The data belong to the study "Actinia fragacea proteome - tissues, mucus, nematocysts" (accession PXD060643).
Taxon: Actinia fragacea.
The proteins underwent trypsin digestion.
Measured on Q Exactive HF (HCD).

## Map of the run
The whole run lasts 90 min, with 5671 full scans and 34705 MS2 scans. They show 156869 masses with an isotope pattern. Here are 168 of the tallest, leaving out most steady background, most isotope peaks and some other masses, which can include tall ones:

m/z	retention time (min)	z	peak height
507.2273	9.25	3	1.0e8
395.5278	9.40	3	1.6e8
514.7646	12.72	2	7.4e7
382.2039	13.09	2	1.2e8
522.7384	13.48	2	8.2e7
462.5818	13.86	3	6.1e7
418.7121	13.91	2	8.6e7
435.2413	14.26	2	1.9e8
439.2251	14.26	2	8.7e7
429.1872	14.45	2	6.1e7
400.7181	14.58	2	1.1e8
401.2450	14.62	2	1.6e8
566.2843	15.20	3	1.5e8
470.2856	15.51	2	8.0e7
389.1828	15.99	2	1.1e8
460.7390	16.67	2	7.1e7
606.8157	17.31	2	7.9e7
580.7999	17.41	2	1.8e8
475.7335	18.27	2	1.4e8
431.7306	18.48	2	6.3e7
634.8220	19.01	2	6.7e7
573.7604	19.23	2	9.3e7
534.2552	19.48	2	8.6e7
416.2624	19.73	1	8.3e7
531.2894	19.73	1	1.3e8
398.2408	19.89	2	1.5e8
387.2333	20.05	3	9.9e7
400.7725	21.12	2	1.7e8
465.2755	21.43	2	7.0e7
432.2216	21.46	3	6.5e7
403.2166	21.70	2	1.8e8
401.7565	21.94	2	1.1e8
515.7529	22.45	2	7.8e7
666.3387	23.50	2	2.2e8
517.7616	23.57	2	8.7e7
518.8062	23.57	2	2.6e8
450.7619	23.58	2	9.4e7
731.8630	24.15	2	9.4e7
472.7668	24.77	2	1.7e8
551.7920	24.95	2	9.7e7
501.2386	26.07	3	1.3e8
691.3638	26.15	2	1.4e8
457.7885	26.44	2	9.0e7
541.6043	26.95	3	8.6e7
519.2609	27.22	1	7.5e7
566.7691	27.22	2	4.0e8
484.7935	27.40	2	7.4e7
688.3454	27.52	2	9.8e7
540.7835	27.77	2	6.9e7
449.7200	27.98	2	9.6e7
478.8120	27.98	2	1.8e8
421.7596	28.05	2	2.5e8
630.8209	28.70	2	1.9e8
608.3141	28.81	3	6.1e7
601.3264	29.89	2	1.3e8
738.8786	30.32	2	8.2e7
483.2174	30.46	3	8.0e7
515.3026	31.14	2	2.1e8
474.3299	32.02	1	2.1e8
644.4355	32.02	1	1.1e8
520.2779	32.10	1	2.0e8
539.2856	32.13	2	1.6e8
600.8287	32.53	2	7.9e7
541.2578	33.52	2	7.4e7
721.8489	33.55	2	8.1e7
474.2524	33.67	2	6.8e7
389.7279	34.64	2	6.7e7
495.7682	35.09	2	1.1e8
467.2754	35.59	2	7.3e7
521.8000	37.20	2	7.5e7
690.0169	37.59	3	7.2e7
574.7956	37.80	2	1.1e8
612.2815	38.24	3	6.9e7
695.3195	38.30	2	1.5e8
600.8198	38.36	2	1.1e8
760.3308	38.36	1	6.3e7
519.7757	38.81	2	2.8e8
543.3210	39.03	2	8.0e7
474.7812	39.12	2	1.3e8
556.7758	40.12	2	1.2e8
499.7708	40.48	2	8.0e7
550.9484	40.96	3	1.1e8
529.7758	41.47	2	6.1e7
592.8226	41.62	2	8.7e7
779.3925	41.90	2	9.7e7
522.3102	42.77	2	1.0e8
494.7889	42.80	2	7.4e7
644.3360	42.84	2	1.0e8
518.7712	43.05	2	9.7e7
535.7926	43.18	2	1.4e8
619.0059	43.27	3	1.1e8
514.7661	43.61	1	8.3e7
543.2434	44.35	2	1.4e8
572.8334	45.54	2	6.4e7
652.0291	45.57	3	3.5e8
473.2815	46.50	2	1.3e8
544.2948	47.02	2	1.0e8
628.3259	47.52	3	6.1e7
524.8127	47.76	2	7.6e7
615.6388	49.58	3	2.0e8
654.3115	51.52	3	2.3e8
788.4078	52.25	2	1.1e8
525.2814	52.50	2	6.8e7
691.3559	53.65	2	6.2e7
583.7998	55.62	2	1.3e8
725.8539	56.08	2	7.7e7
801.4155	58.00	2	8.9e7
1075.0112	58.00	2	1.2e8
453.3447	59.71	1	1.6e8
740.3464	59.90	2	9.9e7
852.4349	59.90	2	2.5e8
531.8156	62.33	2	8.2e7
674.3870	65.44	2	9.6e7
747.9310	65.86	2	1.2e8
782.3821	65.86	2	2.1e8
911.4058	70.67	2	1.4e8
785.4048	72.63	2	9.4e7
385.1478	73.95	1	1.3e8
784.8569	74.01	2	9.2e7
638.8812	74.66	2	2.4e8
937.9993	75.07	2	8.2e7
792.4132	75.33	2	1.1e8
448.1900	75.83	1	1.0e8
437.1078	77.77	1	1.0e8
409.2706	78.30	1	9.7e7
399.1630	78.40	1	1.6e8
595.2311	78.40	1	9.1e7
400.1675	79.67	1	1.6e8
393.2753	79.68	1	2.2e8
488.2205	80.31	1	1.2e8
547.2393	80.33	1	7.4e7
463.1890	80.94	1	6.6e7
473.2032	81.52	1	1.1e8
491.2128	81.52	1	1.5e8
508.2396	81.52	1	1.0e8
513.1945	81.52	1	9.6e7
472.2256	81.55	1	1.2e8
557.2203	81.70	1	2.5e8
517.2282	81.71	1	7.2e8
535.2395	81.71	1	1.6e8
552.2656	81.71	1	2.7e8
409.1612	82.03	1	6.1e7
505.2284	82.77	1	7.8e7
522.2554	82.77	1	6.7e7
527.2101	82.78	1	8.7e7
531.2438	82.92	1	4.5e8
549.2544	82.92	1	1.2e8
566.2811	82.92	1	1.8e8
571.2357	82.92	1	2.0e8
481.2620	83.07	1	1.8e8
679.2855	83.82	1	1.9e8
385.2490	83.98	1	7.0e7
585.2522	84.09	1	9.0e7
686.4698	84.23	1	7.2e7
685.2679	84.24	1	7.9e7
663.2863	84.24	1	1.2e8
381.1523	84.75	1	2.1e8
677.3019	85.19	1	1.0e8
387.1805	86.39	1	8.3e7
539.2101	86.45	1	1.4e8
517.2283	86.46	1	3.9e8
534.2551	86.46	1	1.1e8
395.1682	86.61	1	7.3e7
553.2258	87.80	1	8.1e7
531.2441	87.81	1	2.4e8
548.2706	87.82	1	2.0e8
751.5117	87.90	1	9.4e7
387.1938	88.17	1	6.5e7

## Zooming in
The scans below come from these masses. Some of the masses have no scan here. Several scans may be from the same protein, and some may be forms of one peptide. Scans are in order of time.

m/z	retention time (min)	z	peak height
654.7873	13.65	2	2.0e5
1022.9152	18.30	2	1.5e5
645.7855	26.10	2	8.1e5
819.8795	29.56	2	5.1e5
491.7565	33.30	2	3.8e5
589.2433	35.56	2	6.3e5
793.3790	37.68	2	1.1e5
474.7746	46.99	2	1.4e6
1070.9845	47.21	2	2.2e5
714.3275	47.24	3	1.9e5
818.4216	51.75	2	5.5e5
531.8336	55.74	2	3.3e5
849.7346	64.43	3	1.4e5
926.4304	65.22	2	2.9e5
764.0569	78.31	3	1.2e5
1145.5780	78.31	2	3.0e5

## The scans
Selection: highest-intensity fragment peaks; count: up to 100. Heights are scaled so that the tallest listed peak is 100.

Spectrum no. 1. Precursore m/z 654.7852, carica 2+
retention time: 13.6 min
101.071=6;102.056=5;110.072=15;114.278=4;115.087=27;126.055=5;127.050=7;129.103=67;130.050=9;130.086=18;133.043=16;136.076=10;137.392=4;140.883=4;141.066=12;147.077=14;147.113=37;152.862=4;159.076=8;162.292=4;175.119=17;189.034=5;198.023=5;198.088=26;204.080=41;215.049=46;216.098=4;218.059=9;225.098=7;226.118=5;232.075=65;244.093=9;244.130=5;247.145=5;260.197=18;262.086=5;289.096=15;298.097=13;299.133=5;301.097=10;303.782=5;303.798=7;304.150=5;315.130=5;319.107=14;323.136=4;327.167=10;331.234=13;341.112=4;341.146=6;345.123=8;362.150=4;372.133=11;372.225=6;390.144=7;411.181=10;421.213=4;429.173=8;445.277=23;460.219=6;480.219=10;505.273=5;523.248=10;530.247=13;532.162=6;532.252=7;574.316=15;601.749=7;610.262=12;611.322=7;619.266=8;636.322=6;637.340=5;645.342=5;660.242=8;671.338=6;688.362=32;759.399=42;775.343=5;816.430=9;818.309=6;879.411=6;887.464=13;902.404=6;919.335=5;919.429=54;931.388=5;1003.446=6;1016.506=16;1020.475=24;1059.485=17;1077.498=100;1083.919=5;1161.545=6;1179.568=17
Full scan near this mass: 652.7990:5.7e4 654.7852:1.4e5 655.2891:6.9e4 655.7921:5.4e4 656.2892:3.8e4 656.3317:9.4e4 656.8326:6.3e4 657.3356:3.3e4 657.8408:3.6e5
Identified fragments:
102.06 imm E
129.10 y1-H2O
130.09 y1-NH3
133.04 imm C(cam)
141.07 internal-GT-H2O
147.11 y1
159.08 internal-GT
204.08 a2
216.10 internal-NE-CO
218.06 internal-C(cam)G
232.08 b2
244.09 internal-NE
260.20 y2
262.09 internal-TC(cam)
289.10 b3
301.10 internal-C(cam)GT-H2O
315.13 internal-ANE
319.11 internal-C(cam)GT
331.23 y3
362.15 a4
372.13 b4-H2O
390.14 b4
429.17 internal-ANEN
445.28 y4
460.22 y8++
530.25 y10-H2O++
532.16 b5-H2O
574.32 y5
610.26 y11-H2O++
619.27 y11++
671.34 y6-NH3
688.36 y6
759.40 y7
902.40 y8-NH3
919.43 y8
1003.45 y9-NH3
1020.48 y9
1059.49 y10-H2O
1077.50 y10
First choice: AC(cam)GTC(cam)ANENALK (99%)

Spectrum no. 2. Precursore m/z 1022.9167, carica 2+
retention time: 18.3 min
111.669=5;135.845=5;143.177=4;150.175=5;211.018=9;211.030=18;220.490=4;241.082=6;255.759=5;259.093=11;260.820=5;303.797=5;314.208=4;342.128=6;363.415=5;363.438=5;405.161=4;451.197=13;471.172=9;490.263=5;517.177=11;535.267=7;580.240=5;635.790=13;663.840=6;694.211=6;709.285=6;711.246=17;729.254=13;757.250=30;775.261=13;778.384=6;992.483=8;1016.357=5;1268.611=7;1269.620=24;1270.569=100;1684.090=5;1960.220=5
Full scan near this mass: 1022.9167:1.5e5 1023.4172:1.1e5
Identified fragments: none made
First choice: not identified

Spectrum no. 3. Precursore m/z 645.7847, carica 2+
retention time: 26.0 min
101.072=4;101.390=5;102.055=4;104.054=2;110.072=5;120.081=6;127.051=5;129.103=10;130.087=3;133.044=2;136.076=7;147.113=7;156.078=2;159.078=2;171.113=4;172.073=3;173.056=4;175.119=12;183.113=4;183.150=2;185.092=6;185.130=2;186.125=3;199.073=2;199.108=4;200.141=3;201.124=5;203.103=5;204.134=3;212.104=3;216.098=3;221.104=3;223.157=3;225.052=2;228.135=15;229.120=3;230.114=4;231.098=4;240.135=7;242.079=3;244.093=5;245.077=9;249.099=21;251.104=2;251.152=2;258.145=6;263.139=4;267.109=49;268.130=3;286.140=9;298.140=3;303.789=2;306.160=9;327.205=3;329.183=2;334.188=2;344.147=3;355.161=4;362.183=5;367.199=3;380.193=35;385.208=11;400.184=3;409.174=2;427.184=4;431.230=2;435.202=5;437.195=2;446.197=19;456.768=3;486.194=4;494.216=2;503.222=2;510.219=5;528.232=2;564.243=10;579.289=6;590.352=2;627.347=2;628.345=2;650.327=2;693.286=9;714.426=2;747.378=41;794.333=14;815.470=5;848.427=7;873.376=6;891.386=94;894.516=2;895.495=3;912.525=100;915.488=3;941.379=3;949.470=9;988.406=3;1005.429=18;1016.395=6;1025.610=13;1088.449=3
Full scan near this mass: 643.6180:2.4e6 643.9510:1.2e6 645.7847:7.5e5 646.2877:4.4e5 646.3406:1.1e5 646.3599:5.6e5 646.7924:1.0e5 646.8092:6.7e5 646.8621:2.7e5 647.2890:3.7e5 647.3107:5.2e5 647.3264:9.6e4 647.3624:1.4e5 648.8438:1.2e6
Identified fragments:
102.06 imm E
104.05 imm M
173.06 b2
175.12 y1
258.15 a3
268.13 b3-H2O
286.14 b3
306.16 y2
400.18 b4
435.20 y3
437.20 y7-H2O++
446.20 y7++
494.22 y8-H2O++
503.22 y8++
564.24 y4
693.29 y5
794.33 y6
873.38 y7-H2O
891.39 y7
988.41 y8-NH3
1005.43 y8
First choice: GDINPTEEEMR (99%)

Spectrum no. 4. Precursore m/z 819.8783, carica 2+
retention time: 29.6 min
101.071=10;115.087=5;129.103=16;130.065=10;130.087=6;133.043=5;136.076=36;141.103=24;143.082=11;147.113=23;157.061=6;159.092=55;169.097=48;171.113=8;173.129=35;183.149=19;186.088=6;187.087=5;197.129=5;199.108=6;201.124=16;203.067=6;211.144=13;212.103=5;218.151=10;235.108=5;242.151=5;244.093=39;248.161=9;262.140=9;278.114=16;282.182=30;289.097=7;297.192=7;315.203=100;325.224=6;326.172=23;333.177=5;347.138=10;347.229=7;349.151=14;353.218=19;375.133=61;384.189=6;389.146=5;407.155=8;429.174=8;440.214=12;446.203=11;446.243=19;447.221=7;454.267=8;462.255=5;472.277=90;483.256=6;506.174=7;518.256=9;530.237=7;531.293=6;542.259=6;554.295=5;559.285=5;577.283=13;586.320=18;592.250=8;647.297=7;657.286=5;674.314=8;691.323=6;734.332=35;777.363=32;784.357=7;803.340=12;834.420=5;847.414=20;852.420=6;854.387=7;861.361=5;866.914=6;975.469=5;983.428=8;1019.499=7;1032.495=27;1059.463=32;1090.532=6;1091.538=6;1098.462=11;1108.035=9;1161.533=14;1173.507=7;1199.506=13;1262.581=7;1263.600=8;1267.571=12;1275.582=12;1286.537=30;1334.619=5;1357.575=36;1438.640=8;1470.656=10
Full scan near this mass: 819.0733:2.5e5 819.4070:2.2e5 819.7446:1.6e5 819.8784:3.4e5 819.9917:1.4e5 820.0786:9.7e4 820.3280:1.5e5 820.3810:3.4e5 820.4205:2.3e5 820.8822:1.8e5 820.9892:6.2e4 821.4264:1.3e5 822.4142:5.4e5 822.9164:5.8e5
Identified fragments:
101.07 imm Q
129.10 y1-H2O
130.09 y1-NH3
136.08 imm Y
147.11 y1
173.13 a2
201.12 b2
218.15 y2
333.18 y3
447.22 y4
518.26 y5
647.30 y6
734.33 y7
847.41 y8
975.47 y9
1032.50 y10
1161.53 y11
1275.58 y12
1438.64 y13
First choice: SIYNEGQISEANDAK (90%)

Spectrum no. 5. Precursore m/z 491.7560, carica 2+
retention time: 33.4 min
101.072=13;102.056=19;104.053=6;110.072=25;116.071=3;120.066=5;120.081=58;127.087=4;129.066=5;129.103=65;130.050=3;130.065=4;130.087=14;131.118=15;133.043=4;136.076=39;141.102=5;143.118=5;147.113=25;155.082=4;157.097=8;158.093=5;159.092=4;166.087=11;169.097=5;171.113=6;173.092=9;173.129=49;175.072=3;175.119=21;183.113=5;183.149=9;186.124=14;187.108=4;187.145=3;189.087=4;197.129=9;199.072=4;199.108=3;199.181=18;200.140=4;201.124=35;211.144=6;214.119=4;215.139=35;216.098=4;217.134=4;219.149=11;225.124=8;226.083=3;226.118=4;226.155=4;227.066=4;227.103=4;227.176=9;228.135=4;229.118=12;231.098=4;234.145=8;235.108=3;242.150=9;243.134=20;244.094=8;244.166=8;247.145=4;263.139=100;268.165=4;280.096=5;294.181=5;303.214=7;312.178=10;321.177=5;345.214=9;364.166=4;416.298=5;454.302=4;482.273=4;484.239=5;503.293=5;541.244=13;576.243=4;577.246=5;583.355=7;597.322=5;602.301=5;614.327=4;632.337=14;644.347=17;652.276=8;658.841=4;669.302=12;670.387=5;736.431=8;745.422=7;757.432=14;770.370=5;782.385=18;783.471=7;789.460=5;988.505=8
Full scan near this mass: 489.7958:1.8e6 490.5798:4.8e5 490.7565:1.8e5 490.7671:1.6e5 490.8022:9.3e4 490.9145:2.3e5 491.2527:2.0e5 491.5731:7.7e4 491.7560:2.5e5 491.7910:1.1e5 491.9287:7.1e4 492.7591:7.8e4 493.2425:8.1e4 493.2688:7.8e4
Identified fragments:
101.07 imm Q
120.08 imm F
129.10 y1-H2O
130.09 y1-NH3
133.04 imm C(cam)
147.11 y1
173.13 a2
183.11 b2-H2O
201.12 b2
294.18 y2
541.24 y4
652.28 y5-NH3
669.30 y5
782.39 y6
First choice: SLIQSC(cam)FK (80%)

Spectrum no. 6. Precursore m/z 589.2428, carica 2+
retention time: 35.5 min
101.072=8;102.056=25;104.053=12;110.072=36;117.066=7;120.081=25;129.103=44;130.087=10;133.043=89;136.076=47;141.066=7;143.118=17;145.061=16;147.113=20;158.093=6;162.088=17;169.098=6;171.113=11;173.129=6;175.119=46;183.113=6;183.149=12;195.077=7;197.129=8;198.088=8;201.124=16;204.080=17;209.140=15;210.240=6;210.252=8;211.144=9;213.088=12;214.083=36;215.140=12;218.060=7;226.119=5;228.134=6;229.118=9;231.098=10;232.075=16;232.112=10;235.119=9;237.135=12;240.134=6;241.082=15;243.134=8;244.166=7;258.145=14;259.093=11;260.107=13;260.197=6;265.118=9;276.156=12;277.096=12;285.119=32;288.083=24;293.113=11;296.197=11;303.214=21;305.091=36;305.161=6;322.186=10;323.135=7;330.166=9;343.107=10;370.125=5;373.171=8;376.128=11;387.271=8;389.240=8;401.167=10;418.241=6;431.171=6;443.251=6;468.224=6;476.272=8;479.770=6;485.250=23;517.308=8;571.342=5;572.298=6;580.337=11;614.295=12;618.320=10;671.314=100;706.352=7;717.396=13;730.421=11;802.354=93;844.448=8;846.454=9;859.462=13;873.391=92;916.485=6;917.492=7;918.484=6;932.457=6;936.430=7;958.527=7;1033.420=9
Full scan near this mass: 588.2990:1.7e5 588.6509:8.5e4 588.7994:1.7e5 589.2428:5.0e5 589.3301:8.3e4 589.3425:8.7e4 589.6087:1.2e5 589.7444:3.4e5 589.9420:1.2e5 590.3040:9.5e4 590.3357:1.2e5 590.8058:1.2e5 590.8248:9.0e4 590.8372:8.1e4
Identified fragments:
102.06 imm E
104.05 imm M
117.07 a2
120.08 imm F
133.04 imm C(cam)
136.08 imm Y
145.06 b2
158.09 y1-NH3
175.12 y1
260.11 internal-AMG
277.10 a3
305.09 b3
305.16 y2-NH3
322.19 y2
376.13 b4
468.22 y3-NH3
485.25 y3
614.30 y4
671.31 y5
802.35 y6
873.39 y7
1033.42 y8
First choice: SGC(cam)AMGEYFR (99%)

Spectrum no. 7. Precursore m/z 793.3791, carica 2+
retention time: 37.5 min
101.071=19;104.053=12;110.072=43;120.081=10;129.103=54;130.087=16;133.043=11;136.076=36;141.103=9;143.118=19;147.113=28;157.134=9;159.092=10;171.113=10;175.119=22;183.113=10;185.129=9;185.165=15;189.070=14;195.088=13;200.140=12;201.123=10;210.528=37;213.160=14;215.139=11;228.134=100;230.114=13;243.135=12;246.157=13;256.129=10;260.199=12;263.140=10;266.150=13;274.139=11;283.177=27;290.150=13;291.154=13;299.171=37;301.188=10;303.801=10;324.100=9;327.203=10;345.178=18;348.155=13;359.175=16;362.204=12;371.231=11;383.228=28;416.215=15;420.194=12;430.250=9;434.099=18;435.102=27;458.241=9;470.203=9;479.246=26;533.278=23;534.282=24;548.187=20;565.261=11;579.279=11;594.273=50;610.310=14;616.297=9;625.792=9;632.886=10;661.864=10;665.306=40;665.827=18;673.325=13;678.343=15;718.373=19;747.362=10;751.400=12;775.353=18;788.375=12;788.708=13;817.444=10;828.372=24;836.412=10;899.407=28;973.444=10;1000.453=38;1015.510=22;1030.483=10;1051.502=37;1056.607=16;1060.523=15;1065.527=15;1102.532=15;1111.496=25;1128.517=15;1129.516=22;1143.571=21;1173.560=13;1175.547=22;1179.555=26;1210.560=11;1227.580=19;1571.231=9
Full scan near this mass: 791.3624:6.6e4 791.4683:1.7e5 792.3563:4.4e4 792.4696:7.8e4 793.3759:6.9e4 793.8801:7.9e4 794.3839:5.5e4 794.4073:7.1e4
Identified fragments:
101.07 imm Q
104.05 imm M
129.10 y1-H2O
130.09 y1-NH3
136.08 imm Y
143.12 a2
147.11 y1
171.11 b2
200.14 a3
228.13 b3
359.18 b4
430.25 a5
458.24 b5
479.25 y5
594.27 y6
665.31 y7
828.37 y8
899.41 y9
1000.45 y10
1111.50 y11-NH3
1128.52 y11
1210.56 y12-NH3
1227.58 y12
First choice: GLGMVQTAYAN(deam)GSSTK (99%)

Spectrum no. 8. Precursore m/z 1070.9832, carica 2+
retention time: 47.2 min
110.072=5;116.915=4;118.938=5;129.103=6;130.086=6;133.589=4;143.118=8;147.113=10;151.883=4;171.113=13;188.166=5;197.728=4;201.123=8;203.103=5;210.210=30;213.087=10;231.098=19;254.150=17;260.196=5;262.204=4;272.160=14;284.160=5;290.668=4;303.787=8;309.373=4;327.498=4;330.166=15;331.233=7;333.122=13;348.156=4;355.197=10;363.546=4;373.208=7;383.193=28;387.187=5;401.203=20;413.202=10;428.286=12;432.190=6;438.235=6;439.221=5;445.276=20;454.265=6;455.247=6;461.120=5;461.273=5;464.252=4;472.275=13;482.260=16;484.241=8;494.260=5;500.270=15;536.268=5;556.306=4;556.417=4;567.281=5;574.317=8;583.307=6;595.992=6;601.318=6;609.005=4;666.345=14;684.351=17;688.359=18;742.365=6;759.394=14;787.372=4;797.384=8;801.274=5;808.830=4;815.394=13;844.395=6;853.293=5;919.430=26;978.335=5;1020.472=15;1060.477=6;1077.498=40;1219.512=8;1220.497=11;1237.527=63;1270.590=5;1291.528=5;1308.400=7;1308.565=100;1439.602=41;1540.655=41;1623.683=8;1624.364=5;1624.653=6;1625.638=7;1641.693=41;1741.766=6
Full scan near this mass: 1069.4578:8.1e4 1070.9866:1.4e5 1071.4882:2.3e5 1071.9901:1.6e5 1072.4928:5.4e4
Compared with scan 1, this peptide measures about 832.40 Da heavier. The peaks in common include that scan's y3, y4, y5, y6, y7, y8, y9 and y10.
Identified fragments:
129.10 y1-H2O
130.09 y1-NH3
143.12 a2
147.11 y1
171.11 b2
201.12 internal-VT
203.10 internal-TT
213.09 internal-TE-H2O
231.10 internal-TE
254.15 b3-H2O
260.20 y2
272.16 b3
330.17 internal-TEV
331.23 y3
333.12 internal-TC(cam)A
373.21 a4
383.19 b4-H2O
401.20 b4
445.28 y4
472.28 a5
482.26 b5-H2O
500.27 b5
556.31 y5-H2O
574.32 y5
583.31 b6-H2O
601.32 b6
684.35 b7-H2O
688.36 y6
742.37 y7-NH3
759.39 y7
815.39 b8-H2O
919.43 y8
1020.47 y9
1060.48 y10-NH3
1077.50 y10
1219.51 y11-H2O
1220.50 y11-NH3
1237.53 y11
1291.53 y12-NH3
1308.57 y12
1439.60 y13
1540.66 y14
1623.68 y15-H2O
1641.69 y15
First choice: GLTEVTTMAC(cam)GTC(cam)ANENALK (90%)

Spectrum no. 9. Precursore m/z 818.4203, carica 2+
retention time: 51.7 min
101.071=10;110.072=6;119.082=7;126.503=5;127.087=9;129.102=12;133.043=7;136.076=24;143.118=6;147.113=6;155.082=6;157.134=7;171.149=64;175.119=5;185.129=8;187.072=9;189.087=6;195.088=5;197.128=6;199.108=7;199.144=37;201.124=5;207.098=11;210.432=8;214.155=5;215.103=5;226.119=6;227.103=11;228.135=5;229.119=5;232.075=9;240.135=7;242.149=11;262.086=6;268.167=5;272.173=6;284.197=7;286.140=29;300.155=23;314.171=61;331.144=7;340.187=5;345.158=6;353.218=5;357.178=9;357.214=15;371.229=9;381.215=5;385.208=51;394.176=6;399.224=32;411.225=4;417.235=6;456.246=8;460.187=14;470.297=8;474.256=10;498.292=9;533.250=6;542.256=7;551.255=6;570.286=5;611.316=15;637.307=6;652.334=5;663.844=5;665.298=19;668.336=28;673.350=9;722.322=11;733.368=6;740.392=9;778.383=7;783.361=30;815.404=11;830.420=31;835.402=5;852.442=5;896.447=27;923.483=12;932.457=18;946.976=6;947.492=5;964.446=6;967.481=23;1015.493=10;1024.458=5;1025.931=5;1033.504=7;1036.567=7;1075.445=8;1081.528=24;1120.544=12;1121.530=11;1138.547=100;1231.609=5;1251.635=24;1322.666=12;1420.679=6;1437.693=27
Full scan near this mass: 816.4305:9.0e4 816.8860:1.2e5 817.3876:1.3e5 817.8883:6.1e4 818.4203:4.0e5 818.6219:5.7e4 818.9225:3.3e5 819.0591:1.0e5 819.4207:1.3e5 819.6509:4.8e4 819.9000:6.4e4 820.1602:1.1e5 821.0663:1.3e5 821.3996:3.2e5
Identified fragments:
110.07 imm H
127.09 internal-GP-CO
155.08 internal-GP
157.13 internal-AL-CO
171.15 a2
185.13 internal-AL
187.07 internal-DA
189.09 y2-H2O
195.09 internal-GH
199.14 b2
201.12 internal-ID-CO
207.10 y2
215.10 internal-VD
229.12 internal-ID
242.15 internal-ALG
268.17 internal-GPI
286.14 internal-VDA
300.16 internal-DAL
314.17 b3
357.18 internal-DALG
357.21 a4
385.21 b4
399.22 y4-H2O
417.24 y4
456.25 y5-H2O
470.30 a5
474.26 y5
498.29 b5
611.32 y6
652.33 b7-NH3
668.34 y7
740.39 b8
783.36 y8
896.45 y9
967.48 y10
1081.53 y11
1120.54 y12-H2O
1121.53 y12-NH3
1138.55 y12
1251.64 y13
1322.67 y14
1420.68 y15-NH3
1437.69 y15
First choice: VVDALGNAIDGHGPITS (99%)

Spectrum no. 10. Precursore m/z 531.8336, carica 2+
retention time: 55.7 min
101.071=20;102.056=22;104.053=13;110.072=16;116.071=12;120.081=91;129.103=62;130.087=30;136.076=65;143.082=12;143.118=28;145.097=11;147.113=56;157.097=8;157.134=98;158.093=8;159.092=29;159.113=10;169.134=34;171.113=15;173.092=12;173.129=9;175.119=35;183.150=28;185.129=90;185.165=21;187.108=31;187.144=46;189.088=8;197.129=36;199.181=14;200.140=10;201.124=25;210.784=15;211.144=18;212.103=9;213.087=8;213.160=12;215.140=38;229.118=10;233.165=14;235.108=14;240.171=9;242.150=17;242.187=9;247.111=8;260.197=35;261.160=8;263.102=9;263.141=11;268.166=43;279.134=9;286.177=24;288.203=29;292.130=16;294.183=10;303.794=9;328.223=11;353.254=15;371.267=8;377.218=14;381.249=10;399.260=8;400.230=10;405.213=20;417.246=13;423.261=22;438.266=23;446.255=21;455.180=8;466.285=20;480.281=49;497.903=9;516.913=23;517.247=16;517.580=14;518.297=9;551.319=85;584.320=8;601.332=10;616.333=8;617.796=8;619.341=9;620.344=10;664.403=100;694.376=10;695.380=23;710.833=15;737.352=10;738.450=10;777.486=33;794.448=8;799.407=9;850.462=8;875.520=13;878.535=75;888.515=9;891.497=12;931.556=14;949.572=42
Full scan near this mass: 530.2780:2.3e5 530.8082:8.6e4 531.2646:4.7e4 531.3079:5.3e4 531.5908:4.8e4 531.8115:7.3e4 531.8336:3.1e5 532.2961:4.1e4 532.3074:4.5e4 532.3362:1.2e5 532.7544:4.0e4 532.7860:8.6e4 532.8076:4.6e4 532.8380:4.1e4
Identified fragments:
129.10 y1-H2O
130.09 y1-NH3
136.08 imm Y
145.10 internal-AT-CO
147.11 y1
157.13 a2
173.09 internal-AT
185.13 b2
187.14 internal-TL-CO
197.13 internal-TL-H2O
215.14 internal-TL
242.15 internal-IAG
242.19 y2-H2O
260.20 y2
268.17 b3-H2O
286.18 b3
292.13 internal-AGY
328.22 internal-TLI
371.27 a4
381.25 b4-H2O
399.26 b4
405.21 internal-IAGY
423.26 y3
466.29 y9-H2O++
480.28 y4
551.32 y5
664.40 y6
777.49 y7
878.54 y8
931.56 y9-H2O
949.57 y9
First choice: IATLIAGYLK (99%)

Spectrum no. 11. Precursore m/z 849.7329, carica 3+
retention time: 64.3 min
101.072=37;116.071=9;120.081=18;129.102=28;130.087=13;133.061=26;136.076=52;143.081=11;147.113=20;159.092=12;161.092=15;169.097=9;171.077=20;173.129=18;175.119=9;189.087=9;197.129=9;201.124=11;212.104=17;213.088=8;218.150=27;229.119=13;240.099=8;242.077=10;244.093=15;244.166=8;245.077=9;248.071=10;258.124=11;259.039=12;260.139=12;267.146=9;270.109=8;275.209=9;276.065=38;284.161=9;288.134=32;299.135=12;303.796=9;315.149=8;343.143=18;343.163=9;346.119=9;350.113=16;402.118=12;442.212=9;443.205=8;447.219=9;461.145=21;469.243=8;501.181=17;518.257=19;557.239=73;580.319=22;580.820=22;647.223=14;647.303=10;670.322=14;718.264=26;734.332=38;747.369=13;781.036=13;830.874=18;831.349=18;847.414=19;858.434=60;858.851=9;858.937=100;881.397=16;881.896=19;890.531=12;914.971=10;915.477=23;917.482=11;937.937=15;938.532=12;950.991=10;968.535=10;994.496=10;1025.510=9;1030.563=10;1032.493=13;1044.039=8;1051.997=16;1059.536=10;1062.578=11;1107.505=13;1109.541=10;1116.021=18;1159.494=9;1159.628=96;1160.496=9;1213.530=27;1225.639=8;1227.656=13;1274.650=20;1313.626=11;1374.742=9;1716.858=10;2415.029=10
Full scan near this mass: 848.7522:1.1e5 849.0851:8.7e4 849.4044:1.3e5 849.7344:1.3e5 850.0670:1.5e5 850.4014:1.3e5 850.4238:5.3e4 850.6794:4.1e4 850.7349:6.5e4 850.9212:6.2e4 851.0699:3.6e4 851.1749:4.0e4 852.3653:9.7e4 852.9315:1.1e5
Relative to scan 4, this peptide measures about 908.43 Da heavier. Recurring here: that scan's y1, y2, y4, y5, y6, y7, y8 and y10.
Identified fragments:
101.07 imm Q
129.10 y1-H2O
130.09 y1-NH3
136.08 imm Y
147.11 y1
161.09 a2
171.08 b2-H2O
189.09 b2
201.12 y2-NH3
218.15 y2
299.14 b3-H2O
315.15 y6-H2O++
447.22 y4
518.26 y5
647.30 y6
734.33 y7
830.87 y15++
847.41 y8
881.40 y16++
881.90 y16++ isotope
937.94 y17++
1032.49 y10
1052.00 y19++
1107.51 y20-NH3++
1116.02 y20++
First choice: STQQDLLTSIYNEGQISEANDAK plus a sodium ion in place of a proton (+21.982 Da), site not determined (90%)

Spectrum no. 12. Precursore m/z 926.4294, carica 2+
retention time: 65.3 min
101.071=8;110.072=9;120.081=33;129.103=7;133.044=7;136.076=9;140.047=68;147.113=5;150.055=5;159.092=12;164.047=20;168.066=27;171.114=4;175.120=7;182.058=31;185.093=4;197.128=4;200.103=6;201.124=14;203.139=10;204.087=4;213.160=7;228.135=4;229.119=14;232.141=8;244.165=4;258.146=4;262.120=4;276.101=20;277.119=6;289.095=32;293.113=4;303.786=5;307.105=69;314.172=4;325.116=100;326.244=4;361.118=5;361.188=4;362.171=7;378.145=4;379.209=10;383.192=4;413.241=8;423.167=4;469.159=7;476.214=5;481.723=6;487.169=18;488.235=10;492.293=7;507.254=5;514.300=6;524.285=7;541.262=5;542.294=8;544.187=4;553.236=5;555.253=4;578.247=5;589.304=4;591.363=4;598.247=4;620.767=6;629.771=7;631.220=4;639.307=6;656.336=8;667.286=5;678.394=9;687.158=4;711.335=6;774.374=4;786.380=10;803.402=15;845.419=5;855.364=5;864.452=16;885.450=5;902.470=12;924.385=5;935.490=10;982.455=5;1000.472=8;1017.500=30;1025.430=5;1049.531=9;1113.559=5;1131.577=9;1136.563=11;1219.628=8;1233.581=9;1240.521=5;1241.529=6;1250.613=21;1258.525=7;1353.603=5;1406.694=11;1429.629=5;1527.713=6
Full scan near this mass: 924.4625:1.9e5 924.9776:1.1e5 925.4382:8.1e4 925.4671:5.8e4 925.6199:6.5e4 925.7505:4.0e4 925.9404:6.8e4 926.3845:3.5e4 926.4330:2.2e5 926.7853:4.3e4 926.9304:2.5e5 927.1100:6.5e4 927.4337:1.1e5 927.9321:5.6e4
Identified fragments: none made
First choice: unidentified

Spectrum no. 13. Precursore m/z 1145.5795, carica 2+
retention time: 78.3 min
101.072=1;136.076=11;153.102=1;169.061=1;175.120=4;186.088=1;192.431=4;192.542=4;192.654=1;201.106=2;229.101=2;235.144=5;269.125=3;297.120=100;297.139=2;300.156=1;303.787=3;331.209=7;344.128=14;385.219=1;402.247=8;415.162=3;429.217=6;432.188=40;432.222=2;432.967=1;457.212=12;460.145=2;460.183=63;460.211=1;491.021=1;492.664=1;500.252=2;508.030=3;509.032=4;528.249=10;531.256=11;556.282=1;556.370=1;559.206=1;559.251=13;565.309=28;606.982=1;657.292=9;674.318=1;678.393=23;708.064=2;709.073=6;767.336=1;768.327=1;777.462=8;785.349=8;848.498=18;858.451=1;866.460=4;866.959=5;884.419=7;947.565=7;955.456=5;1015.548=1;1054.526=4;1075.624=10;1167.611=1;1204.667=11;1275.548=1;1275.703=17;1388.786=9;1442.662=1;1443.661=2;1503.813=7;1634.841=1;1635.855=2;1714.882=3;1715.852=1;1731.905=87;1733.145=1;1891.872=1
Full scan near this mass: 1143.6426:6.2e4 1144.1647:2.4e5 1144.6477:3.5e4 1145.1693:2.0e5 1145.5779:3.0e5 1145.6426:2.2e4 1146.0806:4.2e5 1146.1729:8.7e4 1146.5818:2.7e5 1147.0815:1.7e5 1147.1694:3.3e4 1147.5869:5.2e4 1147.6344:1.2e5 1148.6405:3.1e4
Identified fragments:
101.07 imm Q
136.08 imm Y
169.06 b2
175.12 y1
186.09 internal-GQ
201.11 internal-PM-CO
229.10 internal-PM
269.13 a3
297.12 b3
300.16 internal-DIA
331.21 y3
344.13 internal-PMD
385.22 y4-NH3
402.25 y4
432.19 a4
457.21 internal-PMDI
460.18 b4
528.25 internal-PMDIA
531.26 a5
559.25 b5
565.31 y5
657.29 internal-PMDIAE
678.39 y6
777.46 y7
848.50 y8
866.46 y16++
866.96 y16++ isotope
947.57 y9
1075.62 y10
1204.67 y11
1275.70 y12
1388.79 y13
1442.66 b13
1443.66 b13 isotope
1503.81 y14
1634.84 y15
1635.86 y15 isotope
1714.88 y16-NH3
1731.91 y16
First choice: (pyro)-QGQYVPMDIAEQVAVIYAGVR (99%)

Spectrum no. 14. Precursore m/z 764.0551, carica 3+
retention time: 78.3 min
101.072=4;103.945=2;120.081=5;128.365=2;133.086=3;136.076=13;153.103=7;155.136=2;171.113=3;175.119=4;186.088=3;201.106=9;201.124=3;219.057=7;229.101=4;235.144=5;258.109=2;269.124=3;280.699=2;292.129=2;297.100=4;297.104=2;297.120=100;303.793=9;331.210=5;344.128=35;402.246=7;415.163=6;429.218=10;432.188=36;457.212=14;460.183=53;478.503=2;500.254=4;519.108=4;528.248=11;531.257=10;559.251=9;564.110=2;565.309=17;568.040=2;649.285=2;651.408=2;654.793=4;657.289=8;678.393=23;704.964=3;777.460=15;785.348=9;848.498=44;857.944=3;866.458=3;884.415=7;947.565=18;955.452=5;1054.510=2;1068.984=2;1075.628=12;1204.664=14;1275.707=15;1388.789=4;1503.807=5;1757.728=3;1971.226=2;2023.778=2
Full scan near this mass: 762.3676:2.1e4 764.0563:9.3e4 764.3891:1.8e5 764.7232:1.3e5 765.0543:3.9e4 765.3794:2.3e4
Same neutral mass as scan 13, at another charge and at about the same time. Recurring here: that scan's y8, y9, y10, y11, y12, y13, y14 and y16++.
Identified fragments:
101.07 imm Q
136.08 imm Y
171.11 internal-VA
175.12 y1
186.09 internal-GQ
201.11 internal-PM-CO
229.10 internal-PM
258.11 internal-EQ
269.12 a3
292.13 internal-QY
297.12 b3
331.21 y3
344.13 internal-PMD
402.25 y4
432.19 a4
457.21 internal-PMDI
460.18 b4
528.25 internal-PMDIA
531.26 a5
559.25 b5
565.31 y5
657.29 internal-PMDIAE
678.39 y6
777.46 y7
848.50 y8
857.94 y16-NH3++
866.46 y16++
947.57 y9
1075.63 y10
1204.66 y11
1275.71 y12
1388.79 y13
1503.81 y14
First choice: (pyro)-QGQYVPMDIAEQVAVIYAGVR (99%)

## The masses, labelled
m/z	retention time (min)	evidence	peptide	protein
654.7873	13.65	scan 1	AC(cam)GTC(cam)ANENALK	(S)-3-amino-2-methylpropionate transaminase (A0A6P8IM98)
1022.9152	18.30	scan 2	no label	-
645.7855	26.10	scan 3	GDINPTEEEMR	(S)-3-amino-2-methylpropionate transaminase (A0A6P8IM98)
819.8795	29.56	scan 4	SIYNEGQISEANDAK	ATP synthase subunit alpha (A0A6P8ICY6)
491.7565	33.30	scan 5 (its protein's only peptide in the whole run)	SLIQSC(cam)FK (uncertain)	Poly [ADP-ribose] polymerase (A0A6P8H3Z1), if the peptide is right (rests on one peptide)
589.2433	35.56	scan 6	SGC(cam)AMGEYFR	ATP synthase subunit alpha (A0A6P8ICY6)
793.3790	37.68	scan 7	GLGMVQTAYAN(deam)GSSTK	Phosphoacetylglucosamine mutase (A0A6P8HDY1)
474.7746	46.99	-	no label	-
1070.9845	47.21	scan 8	GLTEVTTMAC(cam)GTC(cam)ANENALK	(S)-3-amino-2-methylpropionate transaminase (A0A6P8IM98)
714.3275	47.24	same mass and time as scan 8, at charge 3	GLTEVTTMAC(cam)GTC(cam)ANENALK	(S)-3-amino-2-methylpropionate transaminase (A0A6P8IM98)
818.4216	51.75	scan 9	VVDALGNAIDGHGPITS	ATP synthase subunit alpha (A0A6P8ICY6)
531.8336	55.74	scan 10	IATLIAGYLK	Phosphoacetylglucosamine mutase (A0A6P8HDY1)
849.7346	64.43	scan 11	STQQDLLTSIYNEGQISEANDAK + a sodium ion in place of a proton (+21.982 Da) (site open)	ATP synthase subunit alpha (A0A6P8ICY6)
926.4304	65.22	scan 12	no label	-
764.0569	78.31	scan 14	(pyro)-QGQYVPMDIAEQVAVIYAGVR	ATP synthase subunit alpha (A0A6P8ICY6)
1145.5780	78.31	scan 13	(pyro)-QGQYVPMDIAEQVAVIYAGVR	ATP synthase subunit alpha (A0A6P8ICY6)

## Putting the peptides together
- Scans 1, 3 and 8: 3 peptides of (S)-3-amino-2-methylpropionate transaminase (LOC116302375, A0A6P8IM98, Actinia tenebrosa). These scans cover residues 151-170 and 182-192 of its 505 residues.
- Scans 4, 6, 9, 11, 13 and 14: 5 peptides of ATP synthase subunit alpha (LOC116299282, A0A6P8ICY6, Actinia tenebrosa). These scans cover residues 152-168, 294-303, 475-495 and 519-541 of its 554 residues.
- Scans 7 and 10: 2 peptides of Phosphoacetylglucosamine mutase (LOC116291593, A0A6P8HDY1, Actinia tenebrosa). These scans cover residues 299-308 and 321-336 of its 541 residues.